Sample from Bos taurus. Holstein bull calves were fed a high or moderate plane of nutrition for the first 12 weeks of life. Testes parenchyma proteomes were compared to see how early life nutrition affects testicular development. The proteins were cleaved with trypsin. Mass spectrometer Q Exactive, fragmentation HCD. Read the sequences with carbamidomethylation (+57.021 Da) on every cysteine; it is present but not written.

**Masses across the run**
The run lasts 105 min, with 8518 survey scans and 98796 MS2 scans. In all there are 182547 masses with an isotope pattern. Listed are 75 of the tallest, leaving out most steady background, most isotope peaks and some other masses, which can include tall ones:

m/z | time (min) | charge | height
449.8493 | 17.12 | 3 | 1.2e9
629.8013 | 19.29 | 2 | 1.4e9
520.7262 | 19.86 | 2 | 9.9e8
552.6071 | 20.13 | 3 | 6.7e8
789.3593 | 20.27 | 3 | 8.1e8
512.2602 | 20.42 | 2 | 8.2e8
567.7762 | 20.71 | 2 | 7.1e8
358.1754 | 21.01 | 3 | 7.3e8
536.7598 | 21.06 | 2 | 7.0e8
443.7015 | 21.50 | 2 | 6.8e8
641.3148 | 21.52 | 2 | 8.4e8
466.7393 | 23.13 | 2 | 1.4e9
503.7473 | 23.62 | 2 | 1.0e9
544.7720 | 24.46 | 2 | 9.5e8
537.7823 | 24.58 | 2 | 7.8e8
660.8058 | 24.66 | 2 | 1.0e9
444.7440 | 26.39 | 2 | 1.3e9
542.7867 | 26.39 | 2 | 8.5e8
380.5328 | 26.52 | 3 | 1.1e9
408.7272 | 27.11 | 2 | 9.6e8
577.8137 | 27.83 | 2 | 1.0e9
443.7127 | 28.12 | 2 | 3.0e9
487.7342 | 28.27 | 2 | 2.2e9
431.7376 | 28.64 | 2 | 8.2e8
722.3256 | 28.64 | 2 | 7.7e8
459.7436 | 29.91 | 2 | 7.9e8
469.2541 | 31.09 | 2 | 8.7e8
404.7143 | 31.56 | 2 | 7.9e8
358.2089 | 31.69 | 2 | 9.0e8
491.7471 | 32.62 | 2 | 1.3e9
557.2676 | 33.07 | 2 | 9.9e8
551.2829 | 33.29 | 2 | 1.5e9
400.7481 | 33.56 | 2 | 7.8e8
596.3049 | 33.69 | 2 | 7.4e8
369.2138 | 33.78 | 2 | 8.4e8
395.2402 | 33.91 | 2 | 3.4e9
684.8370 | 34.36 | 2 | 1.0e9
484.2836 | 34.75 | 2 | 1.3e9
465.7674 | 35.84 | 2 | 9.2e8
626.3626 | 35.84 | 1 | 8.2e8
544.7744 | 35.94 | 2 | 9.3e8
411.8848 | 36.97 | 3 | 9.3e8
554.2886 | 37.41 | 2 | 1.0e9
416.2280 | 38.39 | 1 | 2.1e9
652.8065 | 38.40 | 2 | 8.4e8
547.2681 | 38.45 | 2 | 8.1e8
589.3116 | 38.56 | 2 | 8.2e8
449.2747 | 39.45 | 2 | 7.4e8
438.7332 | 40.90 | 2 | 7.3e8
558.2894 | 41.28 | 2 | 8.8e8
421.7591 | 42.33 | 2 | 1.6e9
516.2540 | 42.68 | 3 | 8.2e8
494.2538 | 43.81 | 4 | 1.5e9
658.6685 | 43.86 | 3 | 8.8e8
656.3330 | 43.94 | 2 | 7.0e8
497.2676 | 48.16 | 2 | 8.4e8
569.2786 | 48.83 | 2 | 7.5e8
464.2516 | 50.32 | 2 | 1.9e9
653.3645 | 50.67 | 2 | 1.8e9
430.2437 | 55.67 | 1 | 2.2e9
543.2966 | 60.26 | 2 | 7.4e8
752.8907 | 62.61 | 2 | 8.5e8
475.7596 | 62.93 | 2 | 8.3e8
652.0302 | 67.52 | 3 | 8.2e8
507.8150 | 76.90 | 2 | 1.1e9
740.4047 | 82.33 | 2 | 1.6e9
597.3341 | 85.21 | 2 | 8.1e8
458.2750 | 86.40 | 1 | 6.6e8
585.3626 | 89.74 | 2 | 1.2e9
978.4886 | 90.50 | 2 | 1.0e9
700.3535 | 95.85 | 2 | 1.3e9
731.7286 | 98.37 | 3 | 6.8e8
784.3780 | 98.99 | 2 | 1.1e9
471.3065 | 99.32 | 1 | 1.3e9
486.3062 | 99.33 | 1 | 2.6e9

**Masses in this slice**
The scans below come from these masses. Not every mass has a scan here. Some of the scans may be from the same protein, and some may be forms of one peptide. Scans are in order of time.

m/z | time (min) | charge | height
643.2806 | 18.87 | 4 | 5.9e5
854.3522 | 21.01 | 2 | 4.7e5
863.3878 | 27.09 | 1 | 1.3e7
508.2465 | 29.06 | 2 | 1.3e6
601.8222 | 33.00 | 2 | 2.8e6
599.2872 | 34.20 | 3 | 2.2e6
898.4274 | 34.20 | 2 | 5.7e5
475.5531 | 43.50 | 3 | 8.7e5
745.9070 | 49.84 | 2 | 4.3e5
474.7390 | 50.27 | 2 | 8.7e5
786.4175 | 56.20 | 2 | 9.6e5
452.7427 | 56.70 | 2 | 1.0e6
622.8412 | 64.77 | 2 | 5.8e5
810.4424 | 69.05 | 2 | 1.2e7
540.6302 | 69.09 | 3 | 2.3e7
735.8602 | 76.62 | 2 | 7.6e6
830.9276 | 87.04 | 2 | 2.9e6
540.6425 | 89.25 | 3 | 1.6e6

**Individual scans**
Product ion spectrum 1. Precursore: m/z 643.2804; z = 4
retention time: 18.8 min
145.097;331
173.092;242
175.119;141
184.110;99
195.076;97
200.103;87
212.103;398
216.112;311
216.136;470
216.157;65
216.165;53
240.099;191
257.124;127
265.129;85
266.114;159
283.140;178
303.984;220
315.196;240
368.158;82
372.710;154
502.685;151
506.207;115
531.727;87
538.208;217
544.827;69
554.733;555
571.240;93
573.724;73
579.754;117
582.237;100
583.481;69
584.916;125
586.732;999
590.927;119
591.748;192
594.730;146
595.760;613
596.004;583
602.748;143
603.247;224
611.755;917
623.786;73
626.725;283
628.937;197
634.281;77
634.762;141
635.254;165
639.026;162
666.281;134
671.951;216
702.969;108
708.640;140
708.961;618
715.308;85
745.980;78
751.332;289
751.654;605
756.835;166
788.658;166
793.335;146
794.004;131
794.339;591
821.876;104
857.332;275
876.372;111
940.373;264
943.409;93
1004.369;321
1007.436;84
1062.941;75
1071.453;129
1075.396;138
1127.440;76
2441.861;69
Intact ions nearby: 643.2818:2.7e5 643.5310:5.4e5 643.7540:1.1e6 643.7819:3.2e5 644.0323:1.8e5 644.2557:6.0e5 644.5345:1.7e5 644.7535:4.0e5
Possible peptides: {"TAQQQEDQEHEEEEDDQAVRR": "90%"}
Source protein: IGBP1 protein (IGBP1, A7YY24)
Annotation: a2 (145.097); b2 (173.092); y1 (175.119); b3-H2O (283.140); y5++ (315.196); y6++ (372.710); y10++ (623.786); y15+++ (628.937); prec-NH3++++ (639.026); y16+++ (671.951); y12++ (756.835); y17-NH3++ (1062.941); y17++ (1071.453)

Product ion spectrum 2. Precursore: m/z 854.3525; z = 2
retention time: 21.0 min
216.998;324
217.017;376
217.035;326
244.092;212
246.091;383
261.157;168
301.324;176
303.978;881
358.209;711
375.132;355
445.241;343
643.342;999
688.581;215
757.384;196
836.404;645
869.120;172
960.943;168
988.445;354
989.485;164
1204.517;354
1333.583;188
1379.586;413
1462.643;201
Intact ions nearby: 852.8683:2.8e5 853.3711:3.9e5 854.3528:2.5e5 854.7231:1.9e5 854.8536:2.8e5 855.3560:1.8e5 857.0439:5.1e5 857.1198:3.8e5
Possible peptides: {"MNEESECANPTSPNK": "99%"}
Source protein: Serine/threonine-protein kinase 10 (STK10, E1BK52)
Annotation: internal NE (244.092); b2 (246.091); y2 (261.157); y3 (358.209); b3 (375.132); y4 (445.241); y6 (643.342); y7 (757.384); y9 (988.445); y11 (1204.517); y12 (1333.583)

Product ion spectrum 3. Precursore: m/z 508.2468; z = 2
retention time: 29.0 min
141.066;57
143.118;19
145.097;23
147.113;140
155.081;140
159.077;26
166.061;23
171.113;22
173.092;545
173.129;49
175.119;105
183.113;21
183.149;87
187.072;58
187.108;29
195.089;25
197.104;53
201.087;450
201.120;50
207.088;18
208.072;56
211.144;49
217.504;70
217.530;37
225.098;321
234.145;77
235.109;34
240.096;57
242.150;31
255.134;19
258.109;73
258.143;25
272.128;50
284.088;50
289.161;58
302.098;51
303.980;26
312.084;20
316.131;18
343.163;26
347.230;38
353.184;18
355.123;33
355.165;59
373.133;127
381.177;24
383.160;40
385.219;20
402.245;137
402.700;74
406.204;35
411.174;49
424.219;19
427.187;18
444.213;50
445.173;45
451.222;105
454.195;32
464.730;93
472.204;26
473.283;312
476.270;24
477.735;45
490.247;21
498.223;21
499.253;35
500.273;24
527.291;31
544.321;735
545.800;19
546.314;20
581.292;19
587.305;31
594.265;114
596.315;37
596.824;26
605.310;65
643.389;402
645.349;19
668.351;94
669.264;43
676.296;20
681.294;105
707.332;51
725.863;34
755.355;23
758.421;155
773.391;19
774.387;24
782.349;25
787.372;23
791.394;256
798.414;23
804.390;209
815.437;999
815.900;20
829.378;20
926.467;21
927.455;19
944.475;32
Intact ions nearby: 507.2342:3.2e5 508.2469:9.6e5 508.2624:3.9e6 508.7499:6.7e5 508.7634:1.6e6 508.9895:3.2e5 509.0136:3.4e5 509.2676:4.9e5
Possible peptides: {"SHWEELSK": "99%"}
Source protein: Microtubule actin crosslinking factor 1 (MACF1, A0AAA9S484)
Annotation: y1 (147.113); a2 (197.104); b2-H2O (207.088); b2 (225.098); y2 (234.145); y3 (347.230); b3 (411.174); y7++ (464.730); y4 (476.270); y5-H2O (587.305); y5 (605.310); b5 (669.264); y6-H2O (773.391); b6 (782.349); y6 (791.394)
Likely co-fragmented peptide: AEGDVAALNR (2+, m/z 508.26): y1 (175.119); b2 (201.087); b3 (258.109); y2 (289.161); b4 (373.133); y3 (402.245); b5 (472.204); y4 (473.283); y5 (544.321); y6 (643.389); y7 (758.421); y8 (815.437); y9 (944.475)

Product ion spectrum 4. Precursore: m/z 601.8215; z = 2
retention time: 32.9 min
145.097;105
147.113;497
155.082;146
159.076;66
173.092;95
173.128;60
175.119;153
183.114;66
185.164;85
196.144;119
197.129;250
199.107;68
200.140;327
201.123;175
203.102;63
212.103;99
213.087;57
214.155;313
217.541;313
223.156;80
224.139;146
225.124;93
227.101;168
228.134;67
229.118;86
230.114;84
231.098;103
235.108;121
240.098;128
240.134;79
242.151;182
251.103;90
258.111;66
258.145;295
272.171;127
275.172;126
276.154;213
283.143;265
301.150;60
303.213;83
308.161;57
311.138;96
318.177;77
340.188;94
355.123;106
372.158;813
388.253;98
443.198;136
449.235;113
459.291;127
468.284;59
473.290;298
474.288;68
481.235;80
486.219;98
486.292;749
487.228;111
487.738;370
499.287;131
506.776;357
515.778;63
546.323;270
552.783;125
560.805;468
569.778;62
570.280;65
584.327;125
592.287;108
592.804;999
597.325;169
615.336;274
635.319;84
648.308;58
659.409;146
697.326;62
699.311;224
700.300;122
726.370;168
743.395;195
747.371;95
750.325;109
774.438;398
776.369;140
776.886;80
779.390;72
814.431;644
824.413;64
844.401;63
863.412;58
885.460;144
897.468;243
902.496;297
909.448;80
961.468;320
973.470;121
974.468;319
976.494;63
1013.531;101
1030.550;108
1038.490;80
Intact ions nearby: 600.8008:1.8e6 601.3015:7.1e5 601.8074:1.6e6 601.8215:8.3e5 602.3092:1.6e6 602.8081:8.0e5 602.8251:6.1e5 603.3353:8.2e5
Possible peptides: {"ATQQDLSALQK": "99%"}
Source protein: Microtubule actin crosslinking factor 1 (MACF1, A0AAA9S484)
Annotation: a2 (145.097); y1 (147.113); b2-H2O (155.082); b2 (173.092); y2-NH3 (258.145); y2 (275.172); b3-H2O (283.143); b3 (301.150); y3 (388.253); y4 (459.291); y9-H2O++ (506.776); y9++ (515.778); y5 (546.323); y6 (659.409); y7 (774.438); y8-NH3 (885.460); y8 (902.496); y9-NH3 (1013.531); y9 (1030.550)
Likely co-fragmented peptide: QLM(ox)AQEPLEK (2+, m/z 601.81): b2 (242.151); y2 (276.154); y4 (486.292); y5 (615.336); y6 (743.395); y7 (814.431); y8 (961.468)

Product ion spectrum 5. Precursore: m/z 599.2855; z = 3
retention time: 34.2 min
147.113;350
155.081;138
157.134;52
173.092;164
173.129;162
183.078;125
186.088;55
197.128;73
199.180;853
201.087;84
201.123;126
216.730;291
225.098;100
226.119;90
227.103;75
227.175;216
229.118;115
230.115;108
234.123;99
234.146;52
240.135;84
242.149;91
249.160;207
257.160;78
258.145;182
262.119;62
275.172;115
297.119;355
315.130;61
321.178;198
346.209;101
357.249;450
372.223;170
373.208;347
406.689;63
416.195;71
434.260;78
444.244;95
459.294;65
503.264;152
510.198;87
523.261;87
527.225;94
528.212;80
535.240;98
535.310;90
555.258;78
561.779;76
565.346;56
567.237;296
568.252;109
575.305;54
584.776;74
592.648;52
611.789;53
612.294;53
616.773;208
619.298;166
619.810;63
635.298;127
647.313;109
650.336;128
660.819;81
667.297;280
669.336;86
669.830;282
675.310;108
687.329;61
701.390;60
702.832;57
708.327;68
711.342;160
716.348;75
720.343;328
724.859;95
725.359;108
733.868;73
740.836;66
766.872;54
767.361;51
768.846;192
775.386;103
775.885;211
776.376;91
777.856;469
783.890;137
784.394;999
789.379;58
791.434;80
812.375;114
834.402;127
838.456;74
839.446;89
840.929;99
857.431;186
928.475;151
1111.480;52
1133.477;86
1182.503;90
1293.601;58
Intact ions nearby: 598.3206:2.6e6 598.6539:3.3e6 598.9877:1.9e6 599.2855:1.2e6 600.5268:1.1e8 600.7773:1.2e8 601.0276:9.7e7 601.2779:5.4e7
Possible peptides: {"GALDTTDGHAGLNEAPEK": "99%"}
Source protein: Microtubule actin crosslinking factor 1 (MACF1, A0AAA9S484)
Annotation: y1 (147.113); b3 (242.149); y2-H2O (258.145); y3 (373.208); y4 (444.244); b12++ (555.258); y11++ (561.779); b13++ (612.294); y12++ (619.298); y13-H2O++ (660.819); y13++ (669.830); y6 (687.329); y14-H2O++ (711.342); y14++ (720.343); y15-H2O++ (768.846); y15++ (777.856); y16++ (834.402); y8 (857.431); y9 (928.475)
Likely co-fragmented peptide: EANFTVSSM(ox)HGDMPQK (3+, m/z 598.93): b2 (201.087); y2 (275.172); b3 (315.130); y3 (372.223); y4 (503.264); y6 (675.310); y7 (812.375); y10 (1133.477)

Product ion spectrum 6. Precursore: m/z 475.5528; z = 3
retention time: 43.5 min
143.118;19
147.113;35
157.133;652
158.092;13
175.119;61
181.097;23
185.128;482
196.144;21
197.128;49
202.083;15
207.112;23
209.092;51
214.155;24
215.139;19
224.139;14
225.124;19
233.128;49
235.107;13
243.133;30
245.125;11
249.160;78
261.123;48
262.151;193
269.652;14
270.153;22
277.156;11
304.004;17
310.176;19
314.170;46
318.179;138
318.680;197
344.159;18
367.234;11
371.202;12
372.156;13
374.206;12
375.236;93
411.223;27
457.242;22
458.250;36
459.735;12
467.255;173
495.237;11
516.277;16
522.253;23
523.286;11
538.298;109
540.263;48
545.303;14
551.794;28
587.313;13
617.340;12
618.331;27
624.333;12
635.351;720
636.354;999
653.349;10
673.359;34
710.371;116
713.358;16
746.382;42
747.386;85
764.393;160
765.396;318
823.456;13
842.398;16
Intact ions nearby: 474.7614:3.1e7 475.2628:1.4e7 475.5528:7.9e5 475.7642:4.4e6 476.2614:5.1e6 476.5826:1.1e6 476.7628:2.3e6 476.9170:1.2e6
Possible peptides: {"SNFSFEDVQHSK": "90%"}
Source protein: 3-keto-steroid reductase/17-beta-hydroxysteroid dehydrogenase 7 (HSD17B7, A4FUD2)
Annotation: y1 (147.113); b2 (202.083); y3 (371.202); y8++ (495.237); y6 (713.358); y7 (842.398)
Likely co-fragmented peptide: ALEPYISR (2+, m/z 474.76): y1 (175.119); b2 (185.128); y2 (262.151); b3 (314.170); y3 (375.236); b4 (411.223); y4 (538.298); y5 (635.351); y6 (764.393)

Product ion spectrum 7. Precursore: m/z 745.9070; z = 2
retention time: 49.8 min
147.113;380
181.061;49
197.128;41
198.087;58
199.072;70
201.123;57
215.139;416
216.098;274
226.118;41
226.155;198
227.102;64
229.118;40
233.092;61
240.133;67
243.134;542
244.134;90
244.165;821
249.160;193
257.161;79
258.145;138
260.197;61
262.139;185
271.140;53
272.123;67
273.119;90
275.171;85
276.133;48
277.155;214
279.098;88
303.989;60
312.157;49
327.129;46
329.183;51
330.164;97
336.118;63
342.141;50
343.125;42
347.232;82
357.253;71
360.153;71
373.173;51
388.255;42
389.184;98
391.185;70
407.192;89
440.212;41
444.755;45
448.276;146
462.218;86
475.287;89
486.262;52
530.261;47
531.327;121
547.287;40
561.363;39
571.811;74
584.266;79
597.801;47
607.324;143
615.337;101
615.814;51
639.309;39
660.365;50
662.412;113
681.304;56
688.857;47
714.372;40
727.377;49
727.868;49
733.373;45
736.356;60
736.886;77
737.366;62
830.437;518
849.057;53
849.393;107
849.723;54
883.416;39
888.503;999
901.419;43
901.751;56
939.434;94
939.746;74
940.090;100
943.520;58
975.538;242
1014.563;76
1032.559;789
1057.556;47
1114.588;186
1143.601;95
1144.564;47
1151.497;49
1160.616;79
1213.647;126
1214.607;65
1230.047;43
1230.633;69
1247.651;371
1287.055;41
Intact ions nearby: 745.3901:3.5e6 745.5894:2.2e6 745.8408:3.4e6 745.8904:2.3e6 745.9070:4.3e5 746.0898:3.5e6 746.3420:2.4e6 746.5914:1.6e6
Possible peptides: {"IYVGNLPSDVREK isolated at M+1": "99%"}
Source protein: Serine/arginine-rich splicing factor 9 (SRSF9, A4FUC6)
Annotation: y1 (147.113); a2 (249.160); y2-H2O (258.145); internal VGN (271.140); b2 (277.155); b5-NH3 (530.261); y4 (531.327); b5 (547.287); y11++ (607.324); b6 (660.365); y12++ (688.857); y6 (733.373); prec-NH3++ (736.886); y7 (830.437); y8 (943.520); y9 (1057.556); y10 (1114.588); y11 (1213.647)

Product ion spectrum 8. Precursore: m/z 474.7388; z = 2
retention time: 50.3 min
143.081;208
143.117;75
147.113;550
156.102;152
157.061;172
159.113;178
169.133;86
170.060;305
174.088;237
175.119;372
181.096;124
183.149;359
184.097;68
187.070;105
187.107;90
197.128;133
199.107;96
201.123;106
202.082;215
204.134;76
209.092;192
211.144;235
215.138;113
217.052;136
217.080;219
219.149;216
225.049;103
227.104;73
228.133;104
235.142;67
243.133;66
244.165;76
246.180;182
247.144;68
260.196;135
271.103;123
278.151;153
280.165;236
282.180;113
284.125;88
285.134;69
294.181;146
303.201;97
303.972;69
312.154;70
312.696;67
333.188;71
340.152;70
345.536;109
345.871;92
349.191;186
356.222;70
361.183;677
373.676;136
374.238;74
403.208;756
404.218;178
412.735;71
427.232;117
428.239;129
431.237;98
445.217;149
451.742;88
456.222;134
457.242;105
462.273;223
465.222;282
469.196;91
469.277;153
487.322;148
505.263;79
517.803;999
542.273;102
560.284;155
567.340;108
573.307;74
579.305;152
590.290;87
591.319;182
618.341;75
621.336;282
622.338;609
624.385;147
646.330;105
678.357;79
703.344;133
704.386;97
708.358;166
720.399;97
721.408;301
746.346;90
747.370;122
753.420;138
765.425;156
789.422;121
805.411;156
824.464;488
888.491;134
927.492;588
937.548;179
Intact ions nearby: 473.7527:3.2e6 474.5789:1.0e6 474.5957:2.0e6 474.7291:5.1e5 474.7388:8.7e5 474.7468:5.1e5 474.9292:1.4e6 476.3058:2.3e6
Possible peptides: {"EDLELAMK": "85%"}
Source protein: Serine/threonine-protein kinase 10 (STK10, E1BK52)
Annotation: y1 (147.113); a2 (217.080); y2 (278.151); b3-H2O (340.152); y3 (349.191); y4 (462.273); b4-H2O (469.196); y5-H2O (573.307); y5 (591.319)

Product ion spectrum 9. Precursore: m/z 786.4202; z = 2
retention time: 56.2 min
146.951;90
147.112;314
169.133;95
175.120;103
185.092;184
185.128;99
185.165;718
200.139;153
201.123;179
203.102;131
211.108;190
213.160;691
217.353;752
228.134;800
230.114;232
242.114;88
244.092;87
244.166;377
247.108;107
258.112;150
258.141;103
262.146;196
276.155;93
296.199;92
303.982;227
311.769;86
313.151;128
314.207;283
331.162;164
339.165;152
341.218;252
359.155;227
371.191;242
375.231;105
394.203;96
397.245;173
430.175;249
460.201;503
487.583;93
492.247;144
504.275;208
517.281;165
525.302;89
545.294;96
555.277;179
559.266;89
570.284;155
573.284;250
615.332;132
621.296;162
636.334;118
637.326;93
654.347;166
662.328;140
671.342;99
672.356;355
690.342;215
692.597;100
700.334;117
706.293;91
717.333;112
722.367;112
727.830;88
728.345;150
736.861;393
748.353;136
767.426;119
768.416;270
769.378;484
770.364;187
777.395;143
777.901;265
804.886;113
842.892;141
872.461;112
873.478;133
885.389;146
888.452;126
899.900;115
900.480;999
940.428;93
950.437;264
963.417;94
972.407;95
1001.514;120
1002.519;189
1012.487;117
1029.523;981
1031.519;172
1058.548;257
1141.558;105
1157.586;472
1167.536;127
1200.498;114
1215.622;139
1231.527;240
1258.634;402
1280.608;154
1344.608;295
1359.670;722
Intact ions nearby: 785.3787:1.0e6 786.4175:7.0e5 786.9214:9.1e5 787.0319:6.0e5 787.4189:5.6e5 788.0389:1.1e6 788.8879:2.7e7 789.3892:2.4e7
Possible peptides: {"IVTTQEIPGEESLR": "99%"}
Source protein: Microtubule actin crosslinking factor 1 (MACF1, A0AAA9S484)
Annotation: y1 (175.120); internal TT-H2O (185.092); a2 (185.165); internal VT (201.123); internal TT (203.102); b2 (213.160); internal TQ (230.114); b3-H2O (296.199); internal TTQ-H2O (313.151); b3 (314.207); internal TTQ (331.162); internal TQE (359.155); internal QEI (371.191); y3 (375.231); y7++ (394.203); b4-H2O (397.245); internal TTQE (460.201); y4 (504.275); b5-H2O (525.302); y10-H2O++ (570.284); y11-NH3++ (621.296); b6-H2O (654.347); y12-H2O++ (671.342); b6 (672.356); y6 (690.342); b7-H2O (767.426); b7-NH3 (768.416); y7-H2O (769.378); y7-NH3 (770.364); prec-NH3++ (777.901); y8 (900.480); y9-NH3 (1012.487); y9 (1029.523); y10 (1157.586); y11 (1258.634); y12 (1359.670)

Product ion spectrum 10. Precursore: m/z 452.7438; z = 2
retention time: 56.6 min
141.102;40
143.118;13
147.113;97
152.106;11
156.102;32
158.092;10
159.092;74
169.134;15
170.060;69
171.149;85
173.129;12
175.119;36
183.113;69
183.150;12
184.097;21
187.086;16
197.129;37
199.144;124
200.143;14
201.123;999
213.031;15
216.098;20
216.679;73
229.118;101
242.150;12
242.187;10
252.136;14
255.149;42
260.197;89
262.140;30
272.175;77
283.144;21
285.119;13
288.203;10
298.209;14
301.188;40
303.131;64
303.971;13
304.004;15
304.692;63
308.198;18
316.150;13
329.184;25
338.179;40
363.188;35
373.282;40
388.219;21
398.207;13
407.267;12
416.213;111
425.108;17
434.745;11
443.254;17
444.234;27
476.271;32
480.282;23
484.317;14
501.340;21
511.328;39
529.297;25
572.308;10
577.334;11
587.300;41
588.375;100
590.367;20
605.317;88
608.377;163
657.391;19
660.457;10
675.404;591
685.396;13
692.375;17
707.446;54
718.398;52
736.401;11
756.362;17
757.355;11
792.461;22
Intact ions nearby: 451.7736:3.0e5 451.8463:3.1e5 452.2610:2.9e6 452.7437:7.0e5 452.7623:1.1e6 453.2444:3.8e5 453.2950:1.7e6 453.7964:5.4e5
Possible peptides: {"WIELTDK": "90%"}
Source protein: Microtubule actin crosslinking factor 1 (MACF1, A0AAA9S484)
Annotation: y1 (147.113); imm. W (159.092); y2 (262.140); a2 (272.175); y3 (363.188); prec-NH3++ (444.234); y4 (476.271); y5-H2O (587.300); y5 (605.317); y6 (718.398)

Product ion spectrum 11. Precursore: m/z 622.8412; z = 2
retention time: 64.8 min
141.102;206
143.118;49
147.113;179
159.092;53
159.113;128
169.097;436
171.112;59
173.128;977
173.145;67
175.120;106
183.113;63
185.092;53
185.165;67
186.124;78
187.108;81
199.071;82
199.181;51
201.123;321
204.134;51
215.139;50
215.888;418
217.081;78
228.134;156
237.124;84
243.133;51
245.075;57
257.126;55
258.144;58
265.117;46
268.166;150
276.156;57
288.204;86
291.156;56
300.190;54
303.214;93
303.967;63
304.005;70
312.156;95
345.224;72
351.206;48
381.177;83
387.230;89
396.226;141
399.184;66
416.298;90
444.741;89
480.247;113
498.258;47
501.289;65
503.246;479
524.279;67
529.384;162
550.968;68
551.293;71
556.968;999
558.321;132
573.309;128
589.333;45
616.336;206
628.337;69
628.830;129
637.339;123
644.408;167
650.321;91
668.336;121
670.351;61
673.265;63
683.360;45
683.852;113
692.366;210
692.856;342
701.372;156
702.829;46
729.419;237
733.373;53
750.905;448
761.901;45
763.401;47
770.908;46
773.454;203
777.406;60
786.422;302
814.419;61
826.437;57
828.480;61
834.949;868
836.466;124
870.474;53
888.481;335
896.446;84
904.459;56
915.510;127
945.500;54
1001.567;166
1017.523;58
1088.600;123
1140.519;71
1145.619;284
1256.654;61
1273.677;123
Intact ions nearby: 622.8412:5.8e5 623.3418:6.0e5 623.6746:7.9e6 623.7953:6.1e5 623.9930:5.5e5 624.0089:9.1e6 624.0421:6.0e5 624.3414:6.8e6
Possible peptides: {"ESLSVIIPSDGK": "90%"}
Source protein: Microtubule actin crosslinking factor 1 (MACF1, A0AAA9S484)
Annotation: y1 (147.113); y2-H2O (186.124); y2-NH3 (187.108); b2-H2O (199.071); y2 (204.134); b2 (217.081); b3-H2O (312.156); b4-H2O (399.184); b5-H2O (498.258); y5 (503.246); y11++ (558.321); y6 (616.336); y7 (729.419); y8 (828.480); y9 (915.510)
Likely co-fragmented peptide: SLPAVQQGSLDEDLIRK (3+, m/z 623.67): b2 (201.123); y2 (303.214); y3 (416.298); y4 (529.384); y5 (644.408); y6 (773.454); y7 (888.481); y8 (1001.567); y9 (1088.600); y10 (1145.619); y11 (1273.677)

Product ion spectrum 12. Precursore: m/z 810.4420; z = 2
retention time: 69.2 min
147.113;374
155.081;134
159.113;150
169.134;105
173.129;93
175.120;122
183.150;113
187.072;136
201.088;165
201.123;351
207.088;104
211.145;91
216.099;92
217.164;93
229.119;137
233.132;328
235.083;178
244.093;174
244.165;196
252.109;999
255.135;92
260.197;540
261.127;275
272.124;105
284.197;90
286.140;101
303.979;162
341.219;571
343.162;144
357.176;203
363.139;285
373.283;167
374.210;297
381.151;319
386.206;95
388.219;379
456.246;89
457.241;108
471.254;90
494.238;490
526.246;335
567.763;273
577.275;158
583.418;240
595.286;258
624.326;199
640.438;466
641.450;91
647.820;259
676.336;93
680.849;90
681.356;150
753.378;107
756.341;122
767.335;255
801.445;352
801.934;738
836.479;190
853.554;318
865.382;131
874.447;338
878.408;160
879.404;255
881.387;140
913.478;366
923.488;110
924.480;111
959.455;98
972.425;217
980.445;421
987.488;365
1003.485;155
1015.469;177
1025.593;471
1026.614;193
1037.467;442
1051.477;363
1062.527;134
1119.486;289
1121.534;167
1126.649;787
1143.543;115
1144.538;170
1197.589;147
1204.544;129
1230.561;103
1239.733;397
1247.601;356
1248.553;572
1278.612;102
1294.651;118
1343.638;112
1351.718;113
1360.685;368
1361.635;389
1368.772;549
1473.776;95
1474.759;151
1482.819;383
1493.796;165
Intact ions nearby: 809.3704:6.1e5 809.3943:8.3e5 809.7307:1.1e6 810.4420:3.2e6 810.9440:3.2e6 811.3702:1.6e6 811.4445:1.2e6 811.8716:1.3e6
Possible peptides: {"HNELTGDNVGPLILK": "99%"}
Source protein: CDGSH iron-sulfur domain-containing protein 2 (CISD2, Q05B71)
Annotation: y1 (147.113); internal GP (155.081); internal PL-CO (183.150); internal PL (211.145); internal NE-CO (216.099); b2-NH3 (235.083); internal NE (244.093); b2 (252.109); y2 (260.197); internal NEL (357.176); b3-H2O (363.139); y3 (373.283); b3 (381.151); b4 (494.238); b11++ (567.763); b5-H2O (577.275); y5 (583.418); b5 (595.286); y6 (640.438); b13++ (680.849); b7 (767.335); prec-H2O++ (801.445); prec-NH3++ (801.934); y8 (853.554); b8 (881.387); b9 (980.445); y10 (1025.593); b10 (1037.467); y11 (1126.649); b12-NH3 (1230.561); y12 (1239.733); b12 (1247.601); b13 (1360.685); y13 (1368.772); b14 (1473.776); y14 (1482.819)

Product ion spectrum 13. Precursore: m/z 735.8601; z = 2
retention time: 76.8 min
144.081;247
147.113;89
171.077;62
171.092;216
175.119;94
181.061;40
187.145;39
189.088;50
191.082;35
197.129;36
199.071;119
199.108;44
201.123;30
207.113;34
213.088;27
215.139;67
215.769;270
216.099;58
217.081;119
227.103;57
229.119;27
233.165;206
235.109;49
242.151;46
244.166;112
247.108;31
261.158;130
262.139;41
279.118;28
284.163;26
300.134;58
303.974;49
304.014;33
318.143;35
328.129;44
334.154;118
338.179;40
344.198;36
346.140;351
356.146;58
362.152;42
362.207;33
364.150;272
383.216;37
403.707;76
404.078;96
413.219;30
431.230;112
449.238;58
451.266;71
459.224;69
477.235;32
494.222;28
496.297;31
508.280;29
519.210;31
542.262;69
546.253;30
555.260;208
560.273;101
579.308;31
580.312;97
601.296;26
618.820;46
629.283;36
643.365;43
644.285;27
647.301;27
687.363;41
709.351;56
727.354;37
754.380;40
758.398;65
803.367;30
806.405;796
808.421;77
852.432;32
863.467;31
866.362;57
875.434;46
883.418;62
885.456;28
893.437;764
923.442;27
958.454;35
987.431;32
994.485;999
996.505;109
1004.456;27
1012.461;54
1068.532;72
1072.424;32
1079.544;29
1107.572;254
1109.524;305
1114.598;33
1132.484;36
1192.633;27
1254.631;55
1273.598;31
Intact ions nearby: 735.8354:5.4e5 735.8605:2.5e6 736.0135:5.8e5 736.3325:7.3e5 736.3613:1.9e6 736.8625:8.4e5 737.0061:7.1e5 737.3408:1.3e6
Possible peptides: {"ESFLTSPEELYR": "99%"}
Source protein: Activator of 90 kDa heat shock protein ATPase homolog 1 (AHSA1, Q3T0G3)
Annotation: y1 (175.119); internal LT-CO (187.145); a2 (189.088); internal LT-H2O (197.129); b2-H2O (199.071); internal PE-CO (199.108); internal SF-CO (207.113); internal LT (215.139); b2 (217.081); internal PE (227.103); internal FL-CO (233.165); internal SF (235.109); internal FL (261.158); y2 (338.179); internal FLT-H2O (344.198); b3-H2O (346.140); internal PEE (356.146); internal FLT (362.207); b3 (364.150); y6++ (403.707); a4 (449.238); y3 (451.266); b4-H2O (459.224); b4 (477.235); b5-H2O (560.273); y4 (580.312); y10-H2O++ (618.820); b6-H2O (647.301); y5 (709.351); y6 (806.405); y7-H2O (875.434); y7 (893.437); y8 (994.485); y9 (1107.572); y10 (1254.631)

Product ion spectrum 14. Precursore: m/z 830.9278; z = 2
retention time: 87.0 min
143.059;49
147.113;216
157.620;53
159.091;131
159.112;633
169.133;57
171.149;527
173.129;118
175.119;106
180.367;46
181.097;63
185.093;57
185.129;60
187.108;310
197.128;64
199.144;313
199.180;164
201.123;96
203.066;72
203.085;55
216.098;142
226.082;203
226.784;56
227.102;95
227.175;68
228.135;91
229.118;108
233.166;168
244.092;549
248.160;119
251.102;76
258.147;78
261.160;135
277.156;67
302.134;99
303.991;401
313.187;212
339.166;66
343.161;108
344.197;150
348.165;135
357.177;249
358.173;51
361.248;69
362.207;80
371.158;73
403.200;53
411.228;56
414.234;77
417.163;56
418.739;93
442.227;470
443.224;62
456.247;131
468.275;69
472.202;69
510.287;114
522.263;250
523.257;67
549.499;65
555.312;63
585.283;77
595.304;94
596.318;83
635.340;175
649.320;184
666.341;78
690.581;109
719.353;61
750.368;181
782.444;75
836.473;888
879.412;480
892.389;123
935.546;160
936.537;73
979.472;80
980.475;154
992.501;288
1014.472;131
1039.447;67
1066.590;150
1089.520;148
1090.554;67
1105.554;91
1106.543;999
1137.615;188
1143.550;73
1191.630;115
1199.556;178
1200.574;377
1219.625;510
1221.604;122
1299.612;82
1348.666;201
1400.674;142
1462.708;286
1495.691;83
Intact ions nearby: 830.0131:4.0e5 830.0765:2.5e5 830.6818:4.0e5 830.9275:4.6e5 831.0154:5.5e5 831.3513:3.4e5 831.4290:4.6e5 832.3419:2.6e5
Possible peptides: unidentified

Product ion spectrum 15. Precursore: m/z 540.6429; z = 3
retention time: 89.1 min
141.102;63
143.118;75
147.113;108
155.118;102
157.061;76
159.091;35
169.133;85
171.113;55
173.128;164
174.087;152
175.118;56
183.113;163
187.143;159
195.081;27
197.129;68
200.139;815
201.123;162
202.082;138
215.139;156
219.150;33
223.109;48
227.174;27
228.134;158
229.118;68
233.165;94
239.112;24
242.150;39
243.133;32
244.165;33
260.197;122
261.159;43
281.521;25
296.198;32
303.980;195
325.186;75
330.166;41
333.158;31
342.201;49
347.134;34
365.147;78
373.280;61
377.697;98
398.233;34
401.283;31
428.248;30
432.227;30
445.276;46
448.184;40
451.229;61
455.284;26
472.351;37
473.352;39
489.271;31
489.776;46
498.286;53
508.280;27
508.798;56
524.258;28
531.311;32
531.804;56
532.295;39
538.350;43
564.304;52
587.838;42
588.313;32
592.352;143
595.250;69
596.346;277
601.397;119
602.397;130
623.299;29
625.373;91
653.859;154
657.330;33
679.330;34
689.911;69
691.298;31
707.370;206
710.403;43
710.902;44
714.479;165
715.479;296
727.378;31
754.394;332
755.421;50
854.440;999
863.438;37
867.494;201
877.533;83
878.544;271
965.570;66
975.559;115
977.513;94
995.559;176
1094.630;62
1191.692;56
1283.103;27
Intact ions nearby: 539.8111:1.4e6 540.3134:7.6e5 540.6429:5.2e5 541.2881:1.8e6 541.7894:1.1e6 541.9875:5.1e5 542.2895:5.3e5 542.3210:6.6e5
Possible peptides: {"VTLDPVQLESHLLR": "99%"}
Source protein: Microtubule actin crosslinking factor 1 (MACF1, A0AAA9S484)
Annotation: a2 (173.128); y1 (175.118); b2-H2O (183.113); b2 (201.123); y4-NH3++ (261.159); b3-H2O (296.198); internal PVQ (325.186); internal TLD (330.166); y3 (401.283); y8-H2O++ (489.271); y8-NH3++ (489.776); y8++ (498.286); b5-H2O (508.280); y4 (538.350); y10-NH3++ (587.838); y10++ (596.346); y5 (625.373); y11++ (653.859); y12++ (710.403); y12++ 13C (710.902); y7 (867.494); b9-H2O (977.513); b9 (995.559); y9 (1094.630); y10 (1191.692)
Likely co-fragmented peptide: NSYLEVLLK (2+, m/z 539.81): y1 (147.113); b2 (202.082); y2 (260.197); b3 (365.147); y3 (373.280); y4 (472.351); y6 (714.479)

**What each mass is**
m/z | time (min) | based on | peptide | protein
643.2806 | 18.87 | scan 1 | TAQQQEDQEHEEEEDDQAVRR | IGBP1
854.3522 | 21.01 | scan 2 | MNEESECANPTSPNK | STK10
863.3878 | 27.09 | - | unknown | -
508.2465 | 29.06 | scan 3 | SHWEELSK | MACF1
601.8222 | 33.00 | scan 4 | ATQQDLSALQK | MACF1
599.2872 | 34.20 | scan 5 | GALDTTDGHAGLNEAPEK | MACF1
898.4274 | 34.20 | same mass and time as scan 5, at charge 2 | GALDTTDGHAGLNEAPEK | MACF1
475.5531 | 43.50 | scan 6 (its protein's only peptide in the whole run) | SNFSFEDVQHSK | HSD17B7 (rests on one peptide)
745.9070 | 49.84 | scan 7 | IYVGNLPSDVREK isolated at M+1 | SRSF9
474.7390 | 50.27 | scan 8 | EDLELAMK | STK10
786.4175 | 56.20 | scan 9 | IVTTQEIPGEESLR | MACF1
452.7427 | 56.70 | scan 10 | WIELTDK | MACF1
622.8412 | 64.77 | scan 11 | ESLSVIIPSDGK | MACF1
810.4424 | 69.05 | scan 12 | HNELTGDNVGPLILK | CISD2
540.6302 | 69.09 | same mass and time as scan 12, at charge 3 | HNELTGDNVGPLILK | CISD2
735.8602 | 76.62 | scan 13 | ESFLTSPEELYR | AHSA1
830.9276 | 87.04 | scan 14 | unknown | -
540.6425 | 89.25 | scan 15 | VTLDPVQLESHLLR | MACF1

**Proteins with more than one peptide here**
- Scans 2 and 8: 2 peptides of Serine/threonine-protein kinase 10 (STK10, E1BK52). These scans cover residues 702-709 and 939-953 of its 966 residues.
- Scans 3, 4, 5, 9, 10, 11 and 15: 7 peptides of Microtubule actin crosslinking factor 1 (MACF1, A0AAA9S484). These scans cover residues 2824-2835, 3167-3180, 3575-3585, 3710-3727, 4592-4598, 4810-4817 and 4859-4872 of its 7426 residues.